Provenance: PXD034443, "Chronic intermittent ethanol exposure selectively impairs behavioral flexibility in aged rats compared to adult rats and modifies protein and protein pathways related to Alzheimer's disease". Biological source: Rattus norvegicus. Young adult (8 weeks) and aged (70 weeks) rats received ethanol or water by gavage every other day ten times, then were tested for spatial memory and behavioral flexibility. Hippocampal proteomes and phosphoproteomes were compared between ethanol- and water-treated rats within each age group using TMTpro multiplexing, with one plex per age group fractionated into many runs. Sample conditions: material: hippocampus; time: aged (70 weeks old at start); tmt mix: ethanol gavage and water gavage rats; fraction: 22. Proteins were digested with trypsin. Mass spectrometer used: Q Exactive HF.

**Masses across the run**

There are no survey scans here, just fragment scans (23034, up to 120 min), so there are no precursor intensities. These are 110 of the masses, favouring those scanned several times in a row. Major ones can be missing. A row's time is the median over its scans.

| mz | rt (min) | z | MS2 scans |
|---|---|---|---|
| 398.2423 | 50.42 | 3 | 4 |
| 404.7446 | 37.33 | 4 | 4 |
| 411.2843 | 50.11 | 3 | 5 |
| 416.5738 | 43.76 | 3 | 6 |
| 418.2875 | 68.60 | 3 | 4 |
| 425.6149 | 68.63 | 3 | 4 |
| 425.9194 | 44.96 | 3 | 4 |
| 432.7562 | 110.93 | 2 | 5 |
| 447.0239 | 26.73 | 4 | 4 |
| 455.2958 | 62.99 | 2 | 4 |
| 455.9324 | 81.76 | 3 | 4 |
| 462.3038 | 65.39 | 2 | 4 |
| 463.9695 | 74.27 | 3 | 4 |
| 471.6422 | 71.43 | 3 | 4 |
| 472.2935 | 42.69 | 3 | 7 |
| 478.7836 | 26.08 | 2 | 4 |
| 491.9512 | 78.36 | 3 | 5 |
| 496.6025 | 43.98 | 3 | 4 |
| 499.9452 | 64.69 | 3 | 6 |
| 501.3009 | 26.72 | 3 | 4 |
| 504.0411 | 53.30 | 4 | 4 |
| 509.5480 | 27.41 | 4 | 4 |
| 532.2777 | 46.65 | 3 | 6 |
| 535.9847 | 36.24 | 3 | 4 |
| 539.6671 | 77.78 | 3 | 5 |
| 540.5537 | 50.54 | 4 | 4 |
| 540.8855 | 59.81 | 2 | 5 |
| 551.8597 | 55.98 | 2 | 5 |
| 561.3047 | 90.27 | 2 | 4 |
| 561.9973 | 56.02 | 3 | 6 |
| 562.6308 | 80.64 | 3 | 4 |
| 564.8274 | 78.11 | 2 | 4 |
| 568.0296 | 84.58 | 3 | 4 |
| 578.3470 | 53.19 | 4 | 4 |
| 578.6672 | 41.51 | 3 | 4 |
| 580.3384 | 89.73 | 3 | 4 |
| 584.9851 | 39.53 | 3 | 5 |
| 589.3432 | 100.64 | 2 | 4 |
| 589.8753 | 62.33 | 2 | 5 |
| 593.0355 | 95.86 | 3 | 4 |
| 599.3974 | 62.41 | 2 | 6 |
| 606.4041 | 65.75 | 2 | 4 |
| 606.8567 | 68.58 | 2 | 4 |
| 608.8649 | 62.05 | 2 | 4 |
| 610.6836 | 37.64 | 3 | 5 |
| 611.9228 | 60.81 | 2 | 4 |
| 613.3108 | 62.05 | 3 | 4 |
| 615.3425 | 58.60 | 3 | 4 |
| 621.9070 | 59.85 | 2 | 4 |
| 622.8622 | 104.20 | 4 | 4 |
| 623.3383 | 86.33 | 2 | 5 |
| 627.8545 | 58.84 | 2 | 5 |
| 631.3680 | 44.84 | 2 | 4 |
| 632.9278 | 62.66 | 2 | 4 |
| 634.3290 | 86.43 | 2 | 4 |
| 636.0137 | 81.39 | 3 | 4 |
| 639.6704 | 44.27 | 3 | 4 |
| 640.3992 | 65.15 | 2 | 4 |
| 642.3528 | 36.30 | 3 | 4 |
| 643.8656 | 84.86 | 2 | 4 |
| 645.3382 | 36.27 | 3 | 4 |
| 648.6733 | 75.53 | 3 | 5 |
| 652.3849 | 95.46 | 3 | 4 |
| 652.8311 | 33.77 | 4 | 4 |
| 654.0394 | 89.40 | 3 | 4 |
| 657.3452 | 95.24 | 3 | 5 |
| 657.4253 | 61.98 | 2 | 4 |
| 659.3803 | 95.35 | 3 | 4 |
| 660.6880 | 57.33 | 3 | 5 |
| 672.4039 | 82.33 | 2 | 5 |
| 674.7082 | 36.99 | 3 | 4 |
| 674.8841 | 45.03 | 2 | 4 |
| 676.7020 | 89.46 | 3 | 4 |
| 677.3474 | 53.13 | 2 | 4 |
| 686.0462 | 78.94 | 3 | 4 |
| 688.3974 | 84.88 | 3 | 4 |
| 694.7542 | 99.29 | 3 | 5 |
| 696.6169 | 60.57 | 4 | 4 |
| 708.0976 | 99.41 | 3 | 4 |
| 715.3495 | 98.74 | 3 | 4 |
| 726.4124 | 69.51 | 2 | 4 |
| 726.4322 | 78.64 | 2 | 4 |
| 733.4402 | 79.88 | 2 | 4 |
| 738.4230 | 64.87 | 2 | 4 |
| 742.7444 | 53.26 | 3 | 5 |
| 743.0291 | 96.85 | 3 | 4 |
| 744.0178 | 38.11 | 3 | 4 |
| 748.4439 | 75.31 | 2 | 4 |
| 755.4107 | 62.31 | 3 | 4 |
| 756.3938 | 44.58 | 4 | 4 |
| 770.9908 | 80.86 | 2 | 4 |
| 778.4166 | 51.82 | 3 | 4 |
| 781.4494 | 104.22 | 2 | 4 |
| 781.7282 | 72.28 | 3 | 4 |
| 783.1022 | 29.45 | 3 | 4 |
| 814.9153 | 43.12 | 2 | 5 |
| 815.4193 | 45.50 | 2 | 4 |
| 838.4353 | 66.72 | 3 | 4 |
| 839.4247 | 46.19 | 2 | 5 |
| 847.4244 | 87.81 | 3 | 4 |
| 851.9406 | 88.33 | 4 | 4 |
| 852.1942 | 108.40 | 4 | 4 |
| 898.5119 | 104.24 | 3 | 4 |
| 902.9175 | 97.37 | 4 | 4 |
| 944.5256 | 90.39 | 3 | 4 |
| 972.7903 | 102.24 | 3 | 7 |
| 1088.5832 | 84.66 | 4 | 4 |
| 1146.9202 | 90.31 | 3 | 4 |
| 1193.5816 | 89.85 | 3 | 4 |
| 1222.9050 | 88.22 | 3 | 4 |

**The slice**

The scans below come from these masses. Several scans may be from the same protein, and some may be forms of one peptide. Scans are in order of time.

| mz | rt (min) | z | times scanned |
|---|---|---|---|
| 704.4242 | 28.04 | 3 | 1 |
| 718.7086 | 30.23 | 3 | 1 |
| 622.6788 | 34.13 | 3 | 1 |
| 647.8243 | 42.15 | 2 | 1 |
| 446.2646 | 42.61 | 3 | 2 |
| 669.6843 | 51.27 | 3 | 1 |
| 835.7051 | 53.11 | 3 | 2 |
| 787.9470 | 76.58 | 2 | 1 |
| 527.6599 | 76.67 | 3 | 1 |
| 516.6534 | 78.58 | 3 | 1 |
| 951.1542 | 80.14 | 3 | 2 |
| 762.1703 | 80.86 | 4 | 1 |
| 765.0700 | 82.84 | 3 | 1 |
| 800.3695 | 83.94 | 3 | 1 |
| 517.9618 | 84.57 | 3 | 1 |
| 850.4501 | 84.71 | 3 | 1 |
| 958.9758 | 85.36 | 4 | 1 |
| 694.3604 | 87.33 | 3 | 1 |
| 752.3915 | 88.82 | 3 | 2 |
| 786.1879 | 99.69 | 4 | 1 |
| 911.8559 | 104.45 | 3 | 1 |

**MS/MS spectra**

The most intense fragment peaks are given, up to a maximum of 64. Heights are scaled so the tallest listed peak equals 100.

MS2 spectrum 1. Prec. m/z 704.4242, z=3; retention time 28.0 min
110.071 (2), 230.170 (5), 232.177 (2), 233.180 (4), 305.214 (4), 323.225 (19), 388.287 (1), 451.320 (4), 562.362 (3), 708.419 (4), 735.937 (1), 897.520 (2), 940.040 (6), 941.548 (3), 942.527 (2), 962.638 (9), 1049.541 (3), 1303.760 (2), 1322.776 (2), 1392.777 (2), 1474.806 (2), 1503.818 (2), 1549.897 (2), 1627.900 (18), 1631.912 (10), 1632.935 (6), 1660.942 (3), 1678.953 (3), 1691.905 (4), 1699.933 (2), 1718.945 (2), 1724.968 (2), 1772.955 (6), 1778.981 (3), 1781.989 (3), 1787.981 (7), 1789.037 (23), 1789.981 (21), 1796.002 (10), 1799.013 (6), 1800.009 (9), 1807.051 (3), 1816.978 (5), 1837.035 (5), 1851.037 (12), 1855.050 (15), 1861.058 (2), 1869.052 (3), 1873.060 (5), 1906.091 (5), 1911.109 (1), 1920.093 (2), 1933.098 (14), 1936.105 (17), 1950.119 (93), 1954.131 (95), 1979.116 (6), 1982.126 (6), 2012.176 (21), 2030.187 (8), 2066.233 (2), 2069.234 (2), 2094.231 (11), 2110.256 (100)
Suggested sequence: unknown

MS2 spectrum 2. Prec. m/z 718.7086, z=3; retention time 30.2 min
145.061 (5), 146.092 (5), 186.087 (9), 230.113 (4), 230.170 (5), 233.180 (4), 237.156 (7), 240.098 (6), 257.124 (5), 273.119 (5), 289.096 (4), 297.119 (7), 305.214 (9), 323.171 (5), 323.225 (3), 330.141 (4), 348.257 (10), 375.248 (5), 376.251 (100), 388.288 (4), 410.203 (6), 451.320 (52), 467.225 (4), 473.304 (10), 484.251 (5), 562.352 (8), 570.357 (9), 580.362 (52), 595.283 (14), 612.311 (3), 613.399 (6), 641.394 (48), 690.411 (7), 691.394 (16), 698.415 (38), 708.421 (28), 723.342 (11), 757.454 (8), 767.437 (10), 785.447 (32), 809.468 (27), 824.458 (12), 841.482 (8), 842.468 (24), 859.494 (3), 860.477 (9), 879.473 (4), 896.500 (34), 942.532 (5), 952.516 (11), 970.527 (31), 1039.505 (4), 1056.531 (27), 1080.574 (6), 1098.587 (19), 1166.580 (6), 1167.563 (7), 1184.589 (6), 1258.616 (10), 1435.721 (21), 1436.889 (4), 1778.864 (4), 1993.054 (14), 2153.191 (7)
Suggested sequence: [TMTpro]-APPAGSGQQC[Carbamidomethyl]STQEK[TMTpro]
Chance of being right: 99%
Annotated peaks:
451.320 y1
580.362 y2
708.421 y3
809.468 y4
896.500 y5
1056.531 y6
1184.589 y7
1778.864 y14
376.251 b1
473.304 b2
570.357 b3
641.394 b4
698.415 b5
785.447 b6
842.468 b7
970.527 b8
1098.587 b9
1258.616 b10
562.352 y2-H2O
690.411 y3-H2O
691.394 y3-NH3
879.473 y5-NH3
1039.505 y6-NH3
1166.580 y7-H2O
1167.563 y7-NH3
767.437 b6-H2O
824.458 b7-H2O
952.516 b8-H2O
1080.574 b9-H2O
348.257 a1
613.399 a4
757.454 a6
942.532 a8
145.061 int(GS)
186.087 int(GQ)
230.113 int(TQ)
257.124 int(QQ)
273.119 int(SGQ)
289.096 int(QC[Carbamidomethyl])
323.171 int(PPAG)
330.141 int(GSGQ)
410.203 int(PPAGS)
467.225 int(PPAGSG)
305.214 tag ion

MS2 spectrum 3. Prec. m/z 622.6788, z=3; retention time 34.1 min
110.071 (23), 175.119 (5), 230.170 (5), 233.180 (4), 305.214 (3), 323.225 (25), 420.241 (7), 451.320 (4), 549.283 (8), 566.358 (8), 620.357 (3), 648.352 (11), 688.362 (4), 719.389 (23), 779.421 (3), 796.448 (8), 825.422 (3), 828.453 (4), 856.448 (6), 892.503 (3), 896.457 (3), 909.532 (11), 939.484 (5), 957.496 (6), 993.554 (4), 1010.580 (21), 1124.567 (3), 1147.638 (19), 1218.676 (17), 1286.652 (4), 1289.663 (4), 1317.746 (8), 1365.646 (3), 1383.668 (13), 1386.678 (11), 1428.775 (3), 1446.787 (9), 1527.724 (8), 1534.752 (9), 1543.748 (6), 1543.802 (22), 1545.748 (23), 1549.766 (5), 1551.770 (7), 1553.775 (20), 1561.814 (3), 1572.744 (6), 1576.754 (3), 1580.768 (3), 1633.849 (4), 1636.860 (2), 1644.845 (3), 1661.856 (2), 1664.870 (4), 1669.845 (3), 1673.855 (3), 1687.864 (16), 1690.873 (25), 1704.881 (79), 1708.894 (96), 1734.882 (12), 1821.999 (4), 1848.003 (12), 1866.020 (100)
Suggested sequence: unidentified

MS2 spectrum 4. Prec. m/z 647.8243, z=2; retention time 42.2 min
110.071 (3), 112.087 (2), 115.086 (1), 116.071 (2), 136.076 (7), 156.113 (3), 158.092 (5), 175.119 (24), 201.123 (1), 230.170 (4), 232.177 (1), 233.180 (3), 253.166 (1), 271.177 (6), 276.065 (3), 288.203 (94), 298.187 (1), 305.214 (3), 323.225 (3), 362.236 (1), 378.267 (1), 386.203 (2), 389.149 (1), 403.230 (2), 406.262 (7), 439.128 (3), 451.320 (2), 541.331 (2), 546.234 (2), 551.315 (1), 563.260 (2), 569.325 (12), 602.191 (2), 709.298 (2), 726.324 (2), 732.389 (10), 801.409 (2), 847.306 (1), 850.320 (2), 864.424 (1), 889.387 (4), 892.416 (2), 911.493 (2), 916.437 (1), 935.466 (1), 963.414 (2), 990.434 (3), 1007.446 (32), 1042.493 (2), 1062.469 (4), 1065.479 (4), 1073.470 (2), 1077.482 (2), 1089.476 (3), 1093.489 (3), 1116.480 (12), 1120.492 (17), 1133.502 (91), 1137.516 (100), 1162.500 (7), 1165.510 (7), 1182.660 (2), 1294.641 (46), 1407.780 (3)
Suggested sequence: [TMTpro]-TYYC[Carbamidomethyl]DLR
Chance of being right: 99%
Annotated peaks:
175.119 y1
288.203 y2
403.230 y3
563.260 y4
726.324 y5
889.387 y6
406.262 b1
569.325 b2
732.389 b3
892.416 b4
1007.446 b5
158.092 y1-NH3
271.177 y2-NH3
386.203 y3-NH3
546.234 y4-NH3
709.298 y5-NH3
551.315 b2-H2O
378.267 a1
541.331 a2
864.424 a4
1294.641 precursor
389.149 int(C[Carbamidomethyl]DL)
439.128 int(YC[Carbamidomethyl]D)
602.191 int(YYC[Carbamidomethyl]D)
112.087 R-NH3 immonium
136.076 Y immonium
305.214 tag ion

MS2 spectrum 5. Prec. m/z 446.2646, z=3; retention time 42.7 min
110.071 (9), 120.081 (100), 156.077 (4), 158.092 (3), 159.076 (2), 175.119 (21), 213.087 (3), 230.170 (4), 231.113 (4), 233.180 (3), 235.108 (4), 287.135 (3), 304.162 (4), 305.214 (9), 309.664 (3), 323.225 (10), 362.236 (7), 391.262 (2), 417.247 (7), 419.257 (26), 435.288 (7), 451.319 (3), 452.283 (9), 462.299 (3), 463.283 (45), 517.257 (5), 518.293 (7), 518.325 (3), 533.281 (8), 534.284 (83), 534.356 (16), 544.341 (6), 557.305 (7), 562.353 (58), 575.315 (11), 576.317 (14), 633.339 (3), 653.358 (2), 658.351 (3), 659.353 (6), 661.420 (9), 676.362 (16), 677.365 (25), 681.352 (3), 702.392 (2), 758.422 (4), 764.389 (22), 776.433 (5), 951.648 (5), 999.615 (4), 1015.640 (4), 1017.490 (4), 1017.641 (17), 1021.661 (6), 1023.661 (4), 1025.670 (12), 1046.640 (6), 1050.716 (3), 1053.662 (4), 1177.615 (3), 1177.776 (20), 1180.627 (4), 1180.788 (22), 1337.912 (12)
Suggested sequence: [TMTpro]-GTVVTGTLER
Chance of being right: 99%
Annotated peaks:
175.119 y1
304.162 y2
417.247 y3
518.293 y4
575.315 y5
676.362 y6
362.236 b1
463.283 b2
562.353 b3
661.420 b4
158.092 y1-NH3
287.135 y2-NH3
557.305 y5-H2O
658.351 y6-H2O
544.341 b3-H2O
435.288 a2
534.356 a3
305.214 tag ion

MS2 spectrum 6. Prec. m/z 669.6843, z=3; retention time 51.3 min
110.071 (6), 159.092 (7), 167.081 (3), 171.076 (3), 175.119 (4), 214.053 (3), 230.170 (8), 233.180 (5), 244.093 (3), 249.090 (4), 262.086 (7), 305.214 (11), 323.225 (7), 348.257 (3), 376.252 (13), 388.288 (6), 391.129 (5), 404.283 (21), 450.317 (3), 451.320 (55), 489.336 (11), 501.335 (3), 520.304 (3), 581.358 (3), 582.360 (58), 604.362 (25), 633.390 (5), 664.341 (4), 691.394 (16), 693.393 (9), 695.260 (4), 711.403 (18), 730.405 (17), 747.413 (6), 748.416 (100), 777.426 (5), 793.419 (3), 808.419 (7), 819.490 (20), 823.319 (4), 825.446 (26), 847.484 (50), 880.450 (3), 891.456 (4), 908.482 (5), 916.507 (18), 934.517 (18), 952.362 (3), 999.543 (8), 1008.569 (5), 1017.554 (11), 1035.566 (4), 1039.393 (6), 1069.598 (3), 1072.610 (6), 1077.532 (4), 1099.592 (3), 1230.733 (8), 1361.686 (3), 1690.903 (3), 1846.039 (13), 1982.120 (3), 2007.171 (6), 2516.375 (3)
Suggested sequence: [TMTpro]-ALDSGVSTM[Oxidation]NEMK[TMTpro]
Chance of being right: 99%
Annotated peaks:
451.320 y1
582.360 y2
711.403 y3
825.446 y4
376.252 b1
489.336 b2
604.362 b3
691.394 b4
748.416 b5
847.484 b6
934.517 b7
1035.566 b8
693.393 y3-H2O
808.419 y4-NH3
908.482 y5-CH4SO
730.405 b5-H2O
916.507 b7-H2O
1017.554 b8-H2O
1361.686 b11-CH4SO
348.257 a1
819.490 a6
244.093 int(NE)
249.090 int(TM[Oxidation])
262.086 int(M[Oxidation]N)
391.129 int(M[Oxidation]NE)
305.214 tag ion

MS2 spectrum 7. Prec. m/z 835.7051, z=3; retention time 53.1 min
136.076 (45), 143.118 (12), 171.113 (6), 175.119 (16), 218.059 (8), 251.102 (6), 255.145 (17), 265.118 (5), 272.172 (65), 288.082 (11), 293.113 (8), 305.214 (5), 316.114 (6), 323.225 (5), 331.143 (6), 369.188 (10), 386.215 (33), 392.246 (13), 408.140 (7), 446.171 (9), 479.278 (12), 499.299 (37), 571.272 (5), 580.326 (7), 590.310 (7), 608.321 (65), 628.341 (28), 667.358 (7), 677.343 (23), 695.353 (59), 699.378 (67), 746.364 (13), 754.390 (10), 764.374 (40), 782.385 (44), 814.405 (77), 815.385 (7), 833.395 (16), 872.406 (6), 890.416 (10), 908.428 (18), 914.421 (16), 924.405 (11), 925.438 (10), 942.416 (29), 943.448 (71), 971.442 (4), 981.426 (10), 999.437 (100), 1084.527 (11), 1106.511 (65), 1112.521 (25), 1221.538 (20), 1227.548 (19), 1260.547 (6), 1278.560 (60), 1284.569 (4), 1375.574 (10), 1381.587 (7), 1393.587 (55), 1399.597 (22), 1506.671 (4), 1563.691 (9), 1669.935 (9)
Suggested sequence: [TMTpro]-SSESSC[Carbamidomethyl]GLDGDYEDAELNPR
Chance of being right: 99%
Annotated peaks:
175.119 y1
272.172 y2
386.215 y3
499.299 y4
628.341 y5
699.378 y6
814.405 y7
943.448 y8
1106.511 y9
1221.538 y10
1278.560 y11
1393.587 y12
1506.671 y13
1563.691 y14
392.246 b1
479.278 b2
608.321 b3
695.353 b4
782.385 b5
942.416 b6
999.437 b7
1112.521 b8
1227.548 b9
1284.569 b10
1399.597 b11
255.145 y2-NH3
369.188 y3-NH3
925.438 y8-H2O
1260.547 y11-H2O
1375.574 y12-H2O
590.310 b3-H2O
677.343 b4-H2O
764.374 b5-H2O
924.405 b6-H2O
981.426 b7-H2O
1381.587 b11-H2O
580.326 a3
667.358 a4
754.390 a5
914.421 a6
971.442 a7
1084.527 a8
143.118 int(GL-CO)
171.113 int(GL)
218.059 int(C[Carbamidomethyl]G)
265.118 int(YE-CO)
288.082 int(DGD)
293.113 int(YE)
316.114 int(EDA)
331.143 int(C[Carbamidomethyl]GL)
408.140 int(DYE)
446.171 int(C[Carbamidomethyl]GLD)
136.076 Y immonium
305.214 tag ion

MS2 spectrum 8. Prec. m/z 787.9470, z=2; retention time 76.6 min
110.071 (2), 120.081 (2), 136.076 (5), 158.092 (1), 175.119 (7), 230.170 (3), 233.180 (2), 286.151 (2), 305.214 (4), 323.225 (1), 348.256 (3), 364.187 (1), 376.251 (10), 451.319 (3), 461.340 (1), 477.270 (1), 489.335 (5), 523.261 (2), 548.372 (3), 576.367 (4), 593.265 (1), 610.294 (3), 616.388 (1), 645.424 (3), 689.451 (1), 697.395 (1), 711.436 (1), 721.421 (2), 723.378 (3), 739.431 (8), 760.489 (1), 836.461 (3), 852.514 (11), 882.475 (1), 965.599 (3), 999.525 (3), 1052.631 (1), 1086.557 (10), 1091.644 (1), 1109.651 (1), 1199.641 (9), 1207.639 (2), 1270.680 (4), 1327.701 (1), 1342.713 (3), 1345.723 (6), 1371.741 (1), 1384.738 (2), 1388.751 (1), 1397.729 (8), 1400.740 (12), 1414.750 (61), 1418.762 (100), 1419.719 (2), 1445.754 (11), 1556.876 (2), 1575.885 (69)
Suggested sequence: [TMTpro]-AISYLISGYQR
Chance of being right: 99%
Annotated peaks:
175.119 y1
523.261 y4
610.294 y5
723.378 y6
836.461 y7
999.525 y8
1086.557 y9
1199.641 y10
376.251 b1
489.335 b2
576.367 b3
739.431 b4
852.514 b5
965.599 b6
1052.631 b7
1109.651 b8
158.092 y1-NH3
286.151 y2-NH3
593.265 y5-NH3
721.421 b4-H2O
1091.644 b8-H2O
348.256 a1
461.340 a2
548.372 a3
711.436 a4
364.187 int(ISY)
477.270 int(ISYL)
136.076 Y immonium
305.214 tag ion

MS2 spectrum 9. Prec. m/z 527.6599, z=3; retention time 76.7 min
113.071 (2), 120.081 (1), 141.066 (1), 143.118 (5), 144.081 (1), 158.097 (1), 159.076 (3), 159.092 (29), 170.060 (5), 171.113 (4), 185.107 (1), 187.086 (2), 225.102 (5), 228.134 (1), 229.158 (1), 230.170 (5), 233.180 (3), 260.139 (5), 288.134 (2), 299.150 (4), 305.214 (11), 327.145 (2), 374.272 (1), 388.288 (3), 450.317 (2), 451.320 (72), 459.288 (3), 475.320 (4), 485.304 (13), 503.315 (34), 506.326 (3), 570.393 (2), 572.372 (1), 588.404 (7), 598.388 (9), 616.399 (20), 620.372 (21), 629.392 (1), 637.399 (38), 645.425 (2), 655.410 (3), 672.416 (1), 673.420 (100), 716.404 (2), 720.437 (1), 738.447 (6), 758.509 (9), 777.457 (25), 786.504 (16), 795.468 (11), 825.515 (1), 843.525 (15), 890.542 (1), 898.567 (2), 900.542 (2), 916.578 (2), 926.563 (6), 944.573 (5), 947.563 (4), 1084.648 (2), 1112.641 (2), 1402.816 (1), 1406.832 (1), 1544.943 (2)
Suggested sequence: [TMTpro]-PTLGLGTWK[TMTpro]
Chance of being right: 99%
Annotated peaks:
451.320 y1
637.399 y2
738.447 y3
795.468 y4
503.315 b2
616.399 b3
673.420 b4
786.504 b5
843.525 b6
944.573 b7
620.372 y2-NH3
720.437 y3-H2O
777.457 y4-H2O
890.542 y5-H2O
947.563 y6-H2O
485.304 b2-H2O
598.388 b3-H2O
655.410 b4-H2O
825.515 b6-H2O
926.563 b7-H2O
1112.641 b8-H2O
374.272 a1
475.320 a2
588.404 a3
645.425 a4
758.509 a5
916.578 a7
141.066 int(GT-H2O)
143.118 int(LG-CO)
159.076 int(GT)
171.113 int(LG)
228.134 int(GLG)
260.139 int(TW-CO)
288.134 int(TW)
159.092 W immonium
305.214 tag ion

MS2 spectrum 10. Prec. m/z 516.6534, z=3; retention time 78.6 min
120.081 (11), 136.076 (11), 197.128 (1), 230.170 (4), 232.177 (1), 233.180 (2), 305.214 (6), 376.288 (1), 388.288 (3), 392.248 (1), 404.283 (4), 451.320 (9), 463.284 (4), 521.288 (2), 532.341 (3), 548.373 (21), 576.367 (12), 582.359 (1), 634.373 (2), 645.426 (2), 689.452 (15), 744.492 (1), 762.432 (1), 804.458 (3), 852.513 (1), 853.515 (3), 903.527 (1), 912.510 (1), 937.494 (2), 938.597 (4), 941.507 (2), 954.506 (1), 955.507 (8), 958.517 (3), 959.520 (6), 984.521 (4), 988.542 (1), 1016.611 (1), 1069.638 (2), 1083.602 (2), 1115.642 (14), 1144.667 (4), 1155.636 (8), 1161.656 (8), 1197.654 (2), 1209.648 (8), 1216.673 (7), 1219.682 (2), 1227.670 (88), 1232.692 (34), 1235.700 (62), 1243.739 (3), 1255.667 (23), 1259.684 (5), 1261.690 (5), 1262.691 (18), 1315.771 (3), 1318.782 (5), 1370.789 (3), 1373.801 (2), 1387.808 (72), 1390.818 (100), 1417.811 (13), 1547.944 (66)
Suggested sequence: [TMTpro]-SAILYFPK[TMTpro] isolated at M+1
Chance of being right: 85%
Alternatives: none of these, 15%
Annotated peaks:
451.320 y1
548.373 y2
392.248 b1
463.284 b2
576.367 b3
689.452 b4
852.513 b5
120.081 F immonium
136.076 Y immonium
305.214 tag ion
853.515 b5 isotope

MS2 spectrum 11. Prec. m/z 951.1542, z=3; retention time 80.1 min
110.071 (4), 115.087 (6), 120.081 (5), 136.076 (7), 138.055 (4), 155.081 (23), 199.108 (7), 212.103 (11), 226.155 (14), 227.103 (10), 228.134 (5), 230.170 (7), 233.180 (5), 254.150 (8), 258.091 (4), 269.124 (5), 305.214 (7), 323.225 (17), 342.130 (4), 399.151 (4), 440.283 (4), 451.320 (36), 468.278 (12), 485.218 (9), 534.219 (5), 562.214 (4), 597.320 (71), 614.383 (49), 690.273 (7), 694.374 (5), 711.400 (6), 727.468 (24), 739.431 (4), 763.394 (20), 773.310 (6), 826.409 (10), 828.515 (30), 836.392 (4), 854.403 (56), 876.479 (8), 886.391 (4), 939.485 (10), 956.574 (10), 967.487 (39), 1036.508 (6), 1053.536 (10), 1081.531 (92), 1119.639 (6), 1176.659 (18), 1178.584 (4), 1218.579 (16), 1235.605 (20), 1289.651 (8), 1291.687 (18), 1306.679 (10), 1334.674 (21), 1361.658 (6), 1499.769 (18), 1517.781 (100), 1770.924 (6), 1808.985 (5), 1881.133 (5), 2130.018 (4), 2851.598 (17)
Suggested sequence: [TMTpro]-YEPC[Carbamidomethyl]LNPGVPEN[Deamidated]GYQTLYK[TMTpro]
Chance of being right: 99%
Annotated peaks:
451.320 y1
614.383 y2
727.468 y3
828.515 y4
956.574 y5
1119.639 y6
1176.659 y7
1291.687 y8
1517.781 y10
1770.924 y13
468.278 b1
597.320 b2
694.374 b3
854.403 b4
967.487 b5
1081.531 b6
1178.584 b7
1235.605 b8
1334.674 b9
1499.769 y10-H2O
836.392 b4-H2O
1218.579 b8-NH3
440.283 a1
826.409 a4
1053.536 a6
1306.679 a9
155.081 int(PG)
199.108 int(EP-CO)
212.103 int(NP)
227.103 int(EP)
228.134 int(LN)
254.150 int(PGV)
258.091 int(PC[Carbamidomethyl])
269.124 int(NPG)
342.130 int(PEN[Deamidated])
399.151 int(PEN[Deamidated]G)
485.218 int(PC[Carbamidomethyl]LN)
562.214 int(PEN[Deamidated]GY)
690.273 int(PEN[Deamidated]GYQ)
136.076 Y immonium
305.214 tag ion

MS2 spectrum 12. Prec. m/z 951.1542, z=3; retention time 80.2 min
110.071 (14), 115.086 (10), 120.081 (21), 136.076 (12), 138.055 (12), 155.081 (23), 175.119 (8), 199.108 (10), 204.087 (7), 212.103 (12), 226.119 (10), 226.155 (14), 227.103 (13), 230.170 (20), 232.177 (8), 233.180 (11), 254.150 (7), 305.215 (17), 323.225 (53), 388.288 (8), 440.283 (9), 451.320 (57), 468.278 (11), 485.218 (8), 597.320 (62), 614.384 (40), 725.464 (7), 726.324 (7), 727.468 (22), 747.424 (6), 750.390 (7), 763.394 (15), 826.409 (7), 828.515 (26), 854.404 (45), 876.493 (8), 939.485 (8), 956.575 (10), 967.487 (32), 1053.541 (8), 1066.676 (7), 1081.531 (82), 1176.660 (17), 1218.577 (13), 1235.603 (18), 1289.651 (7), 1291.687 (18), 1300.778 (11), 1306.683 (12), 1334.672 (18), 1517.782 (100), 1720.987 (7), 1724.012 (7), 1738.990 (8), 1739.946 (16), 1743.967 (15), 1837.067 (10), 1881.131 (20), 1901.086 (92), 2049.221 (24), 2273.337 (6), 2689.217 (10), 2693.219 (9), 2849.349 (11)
Same precursor as scan 11 and at about the same time. Recurring here: scan 11's y1, y2, y3, y4, y5, y7, y8 and y10.
Suggested sequence: [TMTpro]-YEPC[Carbamidomethyl]LNPGVPEN[Deamidated]GYQTLYK[TMTpro]
Chance of being right: 99%
Annotated peaks:
451.320 y1
614.384 y2
727.468 y3
828.515 y4
956.575 y5
1176.660 y7
1291.687 y8
1517.782 y10
468.278 b1
597.320 b2
854.404 b4
967.487 b5
1081.531 b6
1235.603 b8
1334.672 b9
750.390 y10-H2O++
1218.577 b8-NH3
440.283 a1
826.409 a4
1053.541 a6
1306.683 a9
155.081 int(PG)
199.108 int(EP-CO)
212.103 int(NP)
227.103 int(EP)
254.150 int(PGV)
485.218 int(PC[Carbamidomethyl]LN)
136.076 Y immonium
305.215 tag ion

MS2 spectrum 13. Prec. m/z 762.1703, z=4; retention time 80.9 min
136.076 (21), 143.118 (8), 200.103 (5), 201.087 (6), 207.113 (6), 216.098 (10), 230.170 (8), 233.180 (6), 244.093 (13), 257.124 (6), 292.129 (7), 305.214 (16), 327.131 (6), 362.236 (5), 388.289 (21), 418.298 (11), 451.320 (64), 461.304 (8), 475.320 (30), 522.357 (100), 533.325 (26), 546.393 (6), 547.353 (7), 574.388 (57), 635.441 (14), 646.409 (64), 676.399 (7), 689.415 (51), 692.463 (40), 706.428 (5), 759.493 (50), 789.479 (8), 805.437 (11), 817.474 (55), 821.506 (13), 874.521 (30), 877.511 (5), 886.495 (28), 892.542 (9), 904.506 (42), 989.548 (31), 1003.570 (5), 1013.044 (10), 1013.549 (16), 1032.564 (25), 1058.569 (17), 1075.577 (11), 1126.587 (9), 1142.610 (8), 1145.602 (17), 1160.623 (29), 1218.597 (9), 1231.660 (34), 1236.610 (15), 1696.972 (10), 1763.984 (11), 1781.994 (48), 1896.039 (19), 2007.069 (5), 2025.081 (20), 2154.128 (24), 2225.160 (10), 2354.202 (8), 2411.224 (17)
Suggested sequence: [TMTpro]-IDLLDDSC[Carbamidomethyl]IK[TMTpro]NEEAEGLAK[TMTpro]
Chance of being right: 99%
Annotated peaks:
451.320 y1
522.357 y2
635.441 y3
692.463 y4
821.506 y5
892.542 y6
1696.972 y10
418.298 b1
533.325 b2
646.409 b3
759.493 b4
874.521 b5
989.548 b6
1236.610 b8
1781.994 b10
1896.039 b11
2025.081 b12
1013.044 b12++
2154.128 b13
2225.160 b14
2354.202 b15
2411.224 b16
1003.570 y7-H2O
1058.569 b7-H2O
1218.597 b8-H2O
1763.984 b10-H2O
2007.069 b12-H2O
201.087 int(EA)
216.098 int(NE-CO)
244.093 int(NE)
546.393 int(IK[TMTpro])
547.353 int(K[TMTpro]N)
676.399 int(K[TMTpro]NE)
706.428 int(C[Carbamidomethyl]IK[TMTpro])
789.479 int(IK[TMTpro]NE)
805.437 int(K[TMTpro]NEE)
305.214 tag ion
1013.549 b12++ isotope

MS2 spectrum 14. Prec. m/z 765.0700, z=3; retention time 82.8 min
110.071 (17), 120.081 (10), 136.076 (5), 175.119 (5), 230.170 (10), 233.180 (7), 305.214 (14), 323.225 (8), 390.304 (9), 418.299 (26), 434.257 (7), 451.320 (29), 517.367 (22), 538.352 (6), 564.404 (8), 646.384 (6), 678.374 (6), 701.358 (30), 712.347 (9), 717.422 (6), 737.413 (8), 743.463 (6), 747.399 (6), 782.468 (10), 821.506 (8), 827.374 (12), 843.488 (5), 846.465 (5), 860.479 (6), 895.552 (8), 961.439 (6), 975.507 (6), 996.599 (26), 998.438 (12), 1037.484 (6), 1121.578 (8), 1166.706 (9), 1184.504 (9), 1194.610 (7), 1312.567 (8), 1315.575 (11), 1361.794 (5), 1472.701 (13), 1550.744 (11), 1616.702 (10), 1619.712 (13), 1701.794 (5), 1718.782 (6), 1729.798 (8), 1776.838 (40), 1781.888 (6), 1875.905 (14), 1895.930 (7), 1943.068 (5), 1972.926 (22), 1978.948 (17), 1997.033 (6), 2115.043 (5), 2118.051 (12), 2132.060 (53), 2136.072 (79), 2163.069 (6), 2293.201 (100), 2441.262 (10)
Suggested sequence: [TMTpro]-IVPEWQDYDQEIK[TMTpro] plus a sodium ion in place of a proton (+21.982 Da), site not determined
Chance of being right: 90%
Annotated peaks:
451.320 y1
564.404 y2
821.506 y4
1550.744 y9
1776.838 y11
1875.905 y12
418.299 b1
517.367 b2
743.463 b4
1194.610 b7
1472.701 b9
1729.798 b11
390.304 a1
2293.201 precursor
136.076 Y immonium
305.214 tag ion

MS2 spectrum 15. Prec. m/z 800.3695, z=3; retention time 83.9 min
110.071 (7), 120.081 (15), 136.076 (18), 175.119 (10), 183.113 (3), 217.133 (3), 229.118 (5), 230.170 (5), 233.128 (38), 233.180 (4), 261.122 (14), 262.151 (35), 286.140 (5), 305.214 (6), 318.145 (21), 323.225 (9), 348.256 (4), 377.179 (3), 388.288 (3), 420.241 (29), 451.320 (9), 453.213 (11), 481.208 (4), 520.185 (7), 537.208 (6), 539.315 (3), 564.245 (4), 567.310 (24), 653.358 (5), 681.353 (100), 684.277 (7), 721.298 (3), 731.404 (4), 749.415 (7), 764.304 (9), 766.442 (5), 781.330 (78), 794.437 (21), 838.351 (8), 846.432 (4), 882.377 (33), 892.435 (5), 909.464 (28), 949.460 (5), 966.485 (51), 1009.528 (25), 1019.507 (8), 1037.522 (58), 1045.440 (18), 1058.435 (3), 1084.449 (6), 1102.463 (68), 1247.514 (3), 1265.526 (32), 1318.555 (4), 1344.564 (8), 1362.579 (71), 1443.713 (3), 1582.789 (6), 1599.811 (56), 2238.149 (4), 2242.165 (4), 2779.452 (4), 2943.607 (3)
Suggested sequence: [TMTpro]-DFNLDGAPYGYTPFC[Carbamidomethyl]DSR
Chance of being right: 99%
Annotated peaks:
175.119 y1
262.151 y2
377.179 y3
537.208 y4
684.277 y5
781.330 y6
882.377 y7
1045.440 y8
1102.463 y9
1265.526 y10
1362.579 y11
420.241 b1
567.310 b2
681.353 b3
794.437 b4
909.464 b5
966.485 b6
1037.522 b7
520.185 y4-NH3
764.304 y6-NH3
1084.449 y9-H2O
1247.514 y10-H2O
1344.564 y11-H2O
892.435 b5-NH3
949.460 b6-NH3
1019.507 b7-H2O
539.315 a2
653.358 a3
766.442 a4
1009.528 a7
229.118 int(LD)
233.128 int(PY-CO)
261.122 int(PY)
286.140 int(LDG)
318.145 int(PYG)
481.208 int(PYGY)
120.081 F immonium
136.076 Y immonium
305.214 tag ion

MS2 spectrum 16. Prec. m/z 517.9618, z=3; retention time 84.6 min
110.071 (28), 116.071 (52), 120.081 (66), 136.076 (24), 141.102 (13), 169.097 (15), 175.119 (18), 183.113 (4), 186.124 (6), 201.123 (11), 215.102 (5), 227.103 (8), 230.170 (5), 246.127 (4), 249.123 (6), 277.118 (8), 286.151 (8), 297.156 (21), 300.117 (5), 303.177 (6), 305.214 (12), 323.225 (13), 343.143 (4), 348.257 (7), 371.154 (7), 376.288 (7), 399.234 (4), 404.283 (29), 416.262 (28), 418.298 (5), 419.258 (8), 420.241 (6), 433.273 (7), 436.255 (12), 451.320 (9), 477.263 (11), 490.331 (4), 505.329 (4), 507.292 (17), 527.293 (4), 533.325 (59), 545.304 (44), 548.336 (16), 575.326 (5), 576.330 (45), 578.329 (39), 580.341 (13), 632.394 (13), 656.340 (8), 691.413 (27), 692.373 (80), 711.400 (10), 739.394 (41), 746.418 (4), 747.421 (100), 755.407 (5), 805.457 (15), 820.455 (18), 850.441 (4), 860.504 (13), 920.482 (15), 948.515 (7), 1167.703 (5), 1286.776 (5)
Suggested sequence: [TMTpro]-VEVDIFELQR
Chance of being right: 99%
Annotated peaks:
175.119 y1
303.177 y2
416.262 y3
545.304 y4
692.373 y5
805.457 y6
920.482 y7
404.283 b1
533.325 b2
632.394 b3
747.421 b4
860.504 b5
286.151 y2-NH3
399.234 y3-NH3
527.293 y4-H2O
376.288 a1
505.329 a2
215.102 int(VD)
249.123 int(FE-CO)
277.118 int(FE)
120.081 F immonium
305.214 tag ion

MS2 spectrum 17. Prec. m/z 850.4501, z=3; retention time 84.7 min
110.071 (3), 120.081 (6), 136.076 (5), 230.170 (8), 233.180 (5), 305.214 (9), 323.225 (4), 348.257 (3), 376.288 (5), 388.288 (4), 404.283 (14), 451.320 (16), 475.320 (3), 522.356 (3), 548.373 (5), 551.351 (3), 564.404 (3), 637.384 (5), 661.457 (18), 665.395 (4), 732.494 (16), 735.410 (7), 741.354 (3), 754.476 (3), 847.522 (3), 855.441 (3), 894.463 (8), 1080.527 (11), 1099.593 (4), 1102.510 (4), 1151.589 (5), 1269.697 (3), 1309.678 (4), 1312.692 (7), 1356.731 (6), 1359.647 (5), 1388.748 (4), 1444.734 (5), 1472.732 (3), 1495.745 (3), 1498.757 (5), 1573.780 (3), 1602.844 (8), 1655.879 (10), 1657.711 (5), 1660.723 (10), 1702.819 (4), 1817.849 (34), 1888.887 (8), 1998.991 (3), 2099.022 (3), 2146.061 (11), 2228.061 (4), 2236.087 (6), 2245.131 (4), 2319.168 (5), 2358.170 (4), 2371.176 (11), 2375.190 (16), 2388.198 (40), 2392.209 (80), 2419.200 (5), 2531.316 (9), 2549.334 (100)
Suggested sequence: unidentified

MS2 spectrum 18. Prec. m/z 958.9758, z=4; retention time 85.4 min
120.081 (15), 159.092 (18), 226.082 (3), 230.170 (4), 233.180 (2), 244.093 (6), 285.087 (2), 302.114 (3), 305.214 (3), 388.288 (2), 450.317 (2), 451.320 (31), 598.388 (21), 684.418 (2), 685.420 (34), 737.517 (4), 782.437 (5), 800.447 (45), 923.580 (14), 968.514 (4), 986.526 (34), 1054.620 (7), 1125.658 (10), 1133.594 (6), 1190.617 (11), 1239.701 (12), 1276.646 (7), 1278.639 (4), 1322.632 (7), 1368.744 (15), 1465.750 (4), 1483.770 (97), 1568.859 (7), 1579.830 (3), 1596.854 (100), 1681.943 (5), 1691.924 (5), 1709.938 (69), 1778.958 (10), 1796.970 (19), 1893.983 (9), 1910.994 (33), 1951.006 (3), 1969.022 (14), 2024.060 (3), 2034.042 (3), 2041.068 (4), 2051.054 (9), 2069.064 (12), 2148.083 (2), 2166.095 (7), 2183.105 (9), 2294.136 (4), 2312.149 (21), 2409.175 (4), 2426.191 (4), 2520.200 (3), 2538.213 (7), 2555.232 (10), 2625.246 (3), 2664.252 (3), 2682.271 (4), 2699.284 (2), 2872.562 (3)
Suggested sequence: [TMTpro]-K[TMTpro]ADMANEDLLSDGTNENESGFWDSFK[TMTpro]
Chance of being right: 99%
Annotated peaks:
451.320 y1
598.388 y2
685.420 y3
800.447 y4
986.526 y5
1133.594 y6
1190.617 y7
737.517 b1
923.580 b3
1054.620 b4
1125.658 b5
1239.701 b6
1368.744 b7
1483.770 b8
1596.854 b9
1709.938 b10
1796.970 b11
1969.022 b13
782.437 y4-H2O
968.514 y5-H2O
1465.750 b8-H2O
1579.830 b9-NH3
1691.924 b10-H2O
1778.958 b11-H2O
1893.983 b12-H2O
1951.006 b13-H2O
2166.095 b15-H2O
2409.175 b17-H2O
2538.213 b18-H2O
2625.246 b19-H2O
2682.271 b20-H2O
1568.859 a9
1681.943 a10
226.082 int(NE-H2O)
244.093 int(NE)
302.114 int(WD)
120.081 F immonium
159.092 W immonium
305.214 tag ion

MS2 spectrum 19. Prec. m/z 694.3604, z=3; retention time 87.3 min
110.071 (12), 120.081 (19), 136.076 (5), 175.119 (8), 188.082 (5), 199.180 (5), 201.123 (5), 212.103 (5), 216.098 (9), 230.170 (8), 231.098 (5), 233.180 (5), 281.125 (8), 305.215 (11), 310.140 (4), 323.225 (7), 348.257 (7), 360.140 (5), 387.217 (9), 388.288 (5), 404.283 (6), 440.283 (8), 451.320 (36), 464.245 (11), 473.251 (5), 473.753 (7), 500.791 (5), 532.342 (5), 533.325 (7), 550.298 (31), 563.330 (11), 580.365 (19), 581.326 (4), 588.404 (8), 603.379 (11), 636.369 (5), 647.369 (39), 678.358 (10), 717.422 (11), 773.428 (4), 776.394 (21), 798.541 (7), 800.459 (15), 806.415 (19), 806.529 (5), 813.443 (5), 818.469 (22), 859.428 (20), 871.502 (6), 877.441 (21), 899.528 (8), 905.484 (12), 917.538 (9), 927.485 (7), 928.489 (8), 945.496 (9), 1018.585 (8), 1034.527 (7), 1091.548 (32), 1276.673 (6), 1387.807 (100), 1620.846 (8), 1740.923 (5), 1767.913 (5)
Suggested sequence: [TMTpro]-MGGPETLGEVQDFLQR
Chance of being right: 99%
Annotated peaks:
175.119 y1
563.330 y4
678.358 y5
806.415 y6
905.484 y7
1034.527 y8
1091.548 y9
550.298 b3
776.394 b5
877.441 b6
859.428 b6-H2O
212.103 int(GGP)
120.081 F immonium
305.215 tag ion

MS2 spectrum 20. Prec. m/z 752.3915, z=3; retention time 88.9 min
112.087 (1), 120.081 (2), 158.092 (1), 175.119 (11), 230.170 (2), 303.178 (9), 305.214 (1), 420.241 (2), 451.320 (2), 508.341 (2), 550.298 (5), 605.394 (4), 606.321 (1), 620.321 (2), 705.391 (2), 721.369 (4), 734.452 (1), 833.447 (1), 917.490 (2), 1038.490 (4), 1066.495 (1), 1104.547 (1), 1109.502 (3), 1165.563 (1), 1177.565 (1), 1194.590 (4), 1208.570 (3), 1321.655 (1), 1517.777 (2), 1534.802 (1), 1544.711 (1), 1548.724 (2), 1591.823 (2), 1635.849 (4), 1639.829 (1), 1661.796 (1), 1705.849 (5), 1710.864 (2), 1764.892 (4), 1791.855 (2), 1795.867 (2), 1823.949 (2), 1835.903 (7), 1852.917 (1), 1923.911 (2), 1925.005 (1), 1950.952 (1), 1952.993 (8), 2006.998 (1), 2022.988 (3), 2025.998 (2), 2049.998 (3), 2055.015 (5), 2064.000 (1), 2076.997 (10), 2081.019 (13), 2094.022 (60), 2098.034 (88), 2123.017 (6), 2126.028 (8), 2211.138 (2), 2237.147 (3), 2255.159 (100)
Suggested sequence: none found

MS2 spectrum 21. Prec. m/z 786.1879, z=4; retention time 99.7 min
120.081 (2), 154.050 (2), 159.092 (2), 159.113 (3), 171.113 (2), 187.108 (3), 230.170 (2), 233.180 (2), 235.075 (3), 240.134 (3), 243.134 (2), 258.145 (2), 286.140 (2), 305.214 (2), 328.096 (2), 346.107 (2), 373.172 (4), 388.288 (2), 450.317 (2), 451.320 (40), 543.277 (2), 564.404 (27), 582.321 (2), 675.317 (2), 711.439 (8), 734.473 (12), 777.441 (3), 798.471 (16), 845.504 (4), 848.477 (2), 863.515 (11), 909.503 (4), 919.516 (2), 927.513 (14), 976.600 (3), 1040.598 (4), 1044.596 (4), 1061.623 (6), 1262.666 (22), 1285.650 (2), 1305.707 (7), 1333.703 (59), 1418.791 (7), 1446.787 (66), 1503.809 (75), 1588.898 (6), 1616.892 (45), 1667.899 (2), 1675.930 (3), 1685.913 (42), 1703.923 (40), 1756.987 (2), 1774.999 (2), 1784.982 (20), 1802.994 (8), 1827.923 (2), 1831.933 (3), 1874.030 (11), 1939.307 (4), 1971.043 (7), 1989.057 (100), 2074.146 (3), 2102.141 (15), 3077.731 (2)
Suggested sequence: unidentified

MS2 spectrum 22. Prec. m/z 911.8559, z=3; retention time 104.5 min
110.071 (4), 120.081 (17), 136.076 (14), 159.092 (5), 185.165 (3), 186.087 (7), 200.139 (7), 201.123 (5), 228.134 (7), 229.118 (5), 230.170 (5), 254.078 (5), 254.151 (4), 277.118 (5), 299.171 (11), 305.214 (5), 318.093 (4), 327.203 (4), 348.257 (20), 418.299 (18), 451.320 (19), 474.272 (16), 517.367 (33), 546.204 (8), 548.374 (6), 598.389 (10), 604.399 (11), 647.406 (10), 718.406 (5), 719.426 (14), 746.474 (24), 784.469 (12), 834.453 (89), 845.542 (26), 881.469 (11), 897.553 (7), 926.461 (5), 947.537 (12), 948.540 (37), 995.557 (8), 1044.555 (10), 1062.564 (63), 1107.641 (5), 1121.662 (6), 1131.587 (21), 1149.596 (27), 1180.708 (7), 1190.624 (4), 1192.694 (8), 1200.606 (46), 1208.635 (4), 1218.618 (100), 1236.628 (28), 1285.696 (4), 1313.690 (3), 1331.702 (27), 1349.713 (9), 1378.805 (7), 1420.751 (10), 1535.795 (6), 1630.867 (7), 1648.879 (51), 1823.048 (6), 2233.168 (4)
Suggested sequence: [TMTpro]-TLQVVFEAYPTPSVLWFK[TMTpro]
Chance of being right: 98%
Annotated peaks:
451.320 y1
598.389 y2
784.469 y3
897.553 y4
1180.708 y7
1378.805 y9
647.406 b3
746.474 b4
845.542 b5
1121.662 b7
1192.694 b8
120.081 F immonium
136.076 Y immonium
159.092 W immonium
305.214 tag ion

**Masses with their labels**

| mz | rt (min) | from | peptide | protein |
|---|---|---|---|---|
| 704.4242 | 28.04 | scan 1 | unlabelled | - |
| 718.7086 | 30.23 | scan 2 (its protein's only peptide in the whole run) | [TMTpro]-APPAGSGQQC[Carbamidomethyl]STQEK[TMTpro] | Larp7 (rests on one peptide) |
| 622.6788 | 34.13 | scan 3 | unlabelled | - |
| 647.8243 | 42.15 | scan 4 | [TMTpro]-TYYC[Carbamidomethyl]DLR | Mtch2 |
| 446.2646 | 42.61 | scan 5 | [TMTpro]-GTVVTGTLER | Tufm |
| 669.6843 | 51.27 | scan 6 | [TMTpro]-ALDSGVSTM[Oxidation]NEMK[TMTpro] | Mtch2 |
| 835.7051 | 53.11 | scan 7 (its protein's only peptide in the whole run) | [TMTpro]-SSESSC[Carbamidomethyl]GLDGDYEDAELNPR | Bcr (rests on one peptide) |
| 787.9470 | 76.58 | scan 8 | [TMTpro]-AISYLISGYQR | A1m |
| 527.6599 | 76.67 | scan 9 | [TMTpro]-PTLGLGTWK[TMTpro] | Akr1b1 |
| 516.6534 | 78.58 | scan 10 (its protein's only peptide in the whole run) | [TMTpro]-SAILYFPK[TMTpro] isolated at M+1 | Serpina1 (rests on one peptide) |
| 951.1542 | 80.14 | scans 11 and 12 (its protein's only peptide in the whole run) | [TMTpro]-YEPC[Carbamidomethyl]LNPGVPEN[Deamidated]GYQTLYK[TMTpro] | Sez6l2 (rests on one peptide) |
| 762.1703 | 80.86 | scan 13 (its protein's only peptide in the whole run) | [TMTpro]-IDLLDDSC[Carbamidomethyl]IK[TMTpro]NEEAEGLAK[TMTpro] | Rab23 (rests on one peptide) |
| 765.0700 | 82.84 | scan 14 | [TMTpro]-IVPEWQDYDQEIK[TMTpro] + a sodium ion in place of a proton (+21.982 Da) (site open) | Uggt1 |
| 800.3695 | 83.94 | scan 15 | [TMTpro]-DFNLDGAPYGYTPFC[Carbamidomethyl]DSR | Uggt1 |
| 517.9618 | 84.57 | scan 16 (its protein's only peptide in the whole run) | [TMTpro]-VEVDIFELQR | Grik5 (rests on one peptide) |
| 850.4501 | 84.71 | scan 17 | unlabelled | - |
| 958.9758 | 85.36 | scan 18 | [TMTpro]-K[TMTpro]ADMANEDLLSDGTNENESGFWDSFK[TMTpro] | Uggt1 |
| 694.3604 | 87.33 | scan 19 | [TMTpro]-MGGPETLGEVQDFLQR | Fech |
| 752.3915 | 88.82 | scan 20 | unlabelled | - |
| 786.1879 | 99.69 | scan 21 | unlabelled | - |
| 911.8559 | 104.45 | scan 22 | [TMTpro]-TLQVVFEAYPTPSVLWFK[TMTpro] | Pdgfrb |

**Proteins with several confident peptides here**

- Scans 4 and 6: 2 peptides of Mitochondrial carrier homolog 2 (Mtch2, A0A0G2K7P7). These scans cover residues 198-210 and 285-291 of its 294 residues.
- Scans 14, 15 and 18: 3 peptides of UDP-glucose:glycoprotein glucosyltransferase 1 (Uggt1, Q9JLA3). These scans cover residues 1212-1237, 1372-1389 and 1509-1521 of its 1551 residues.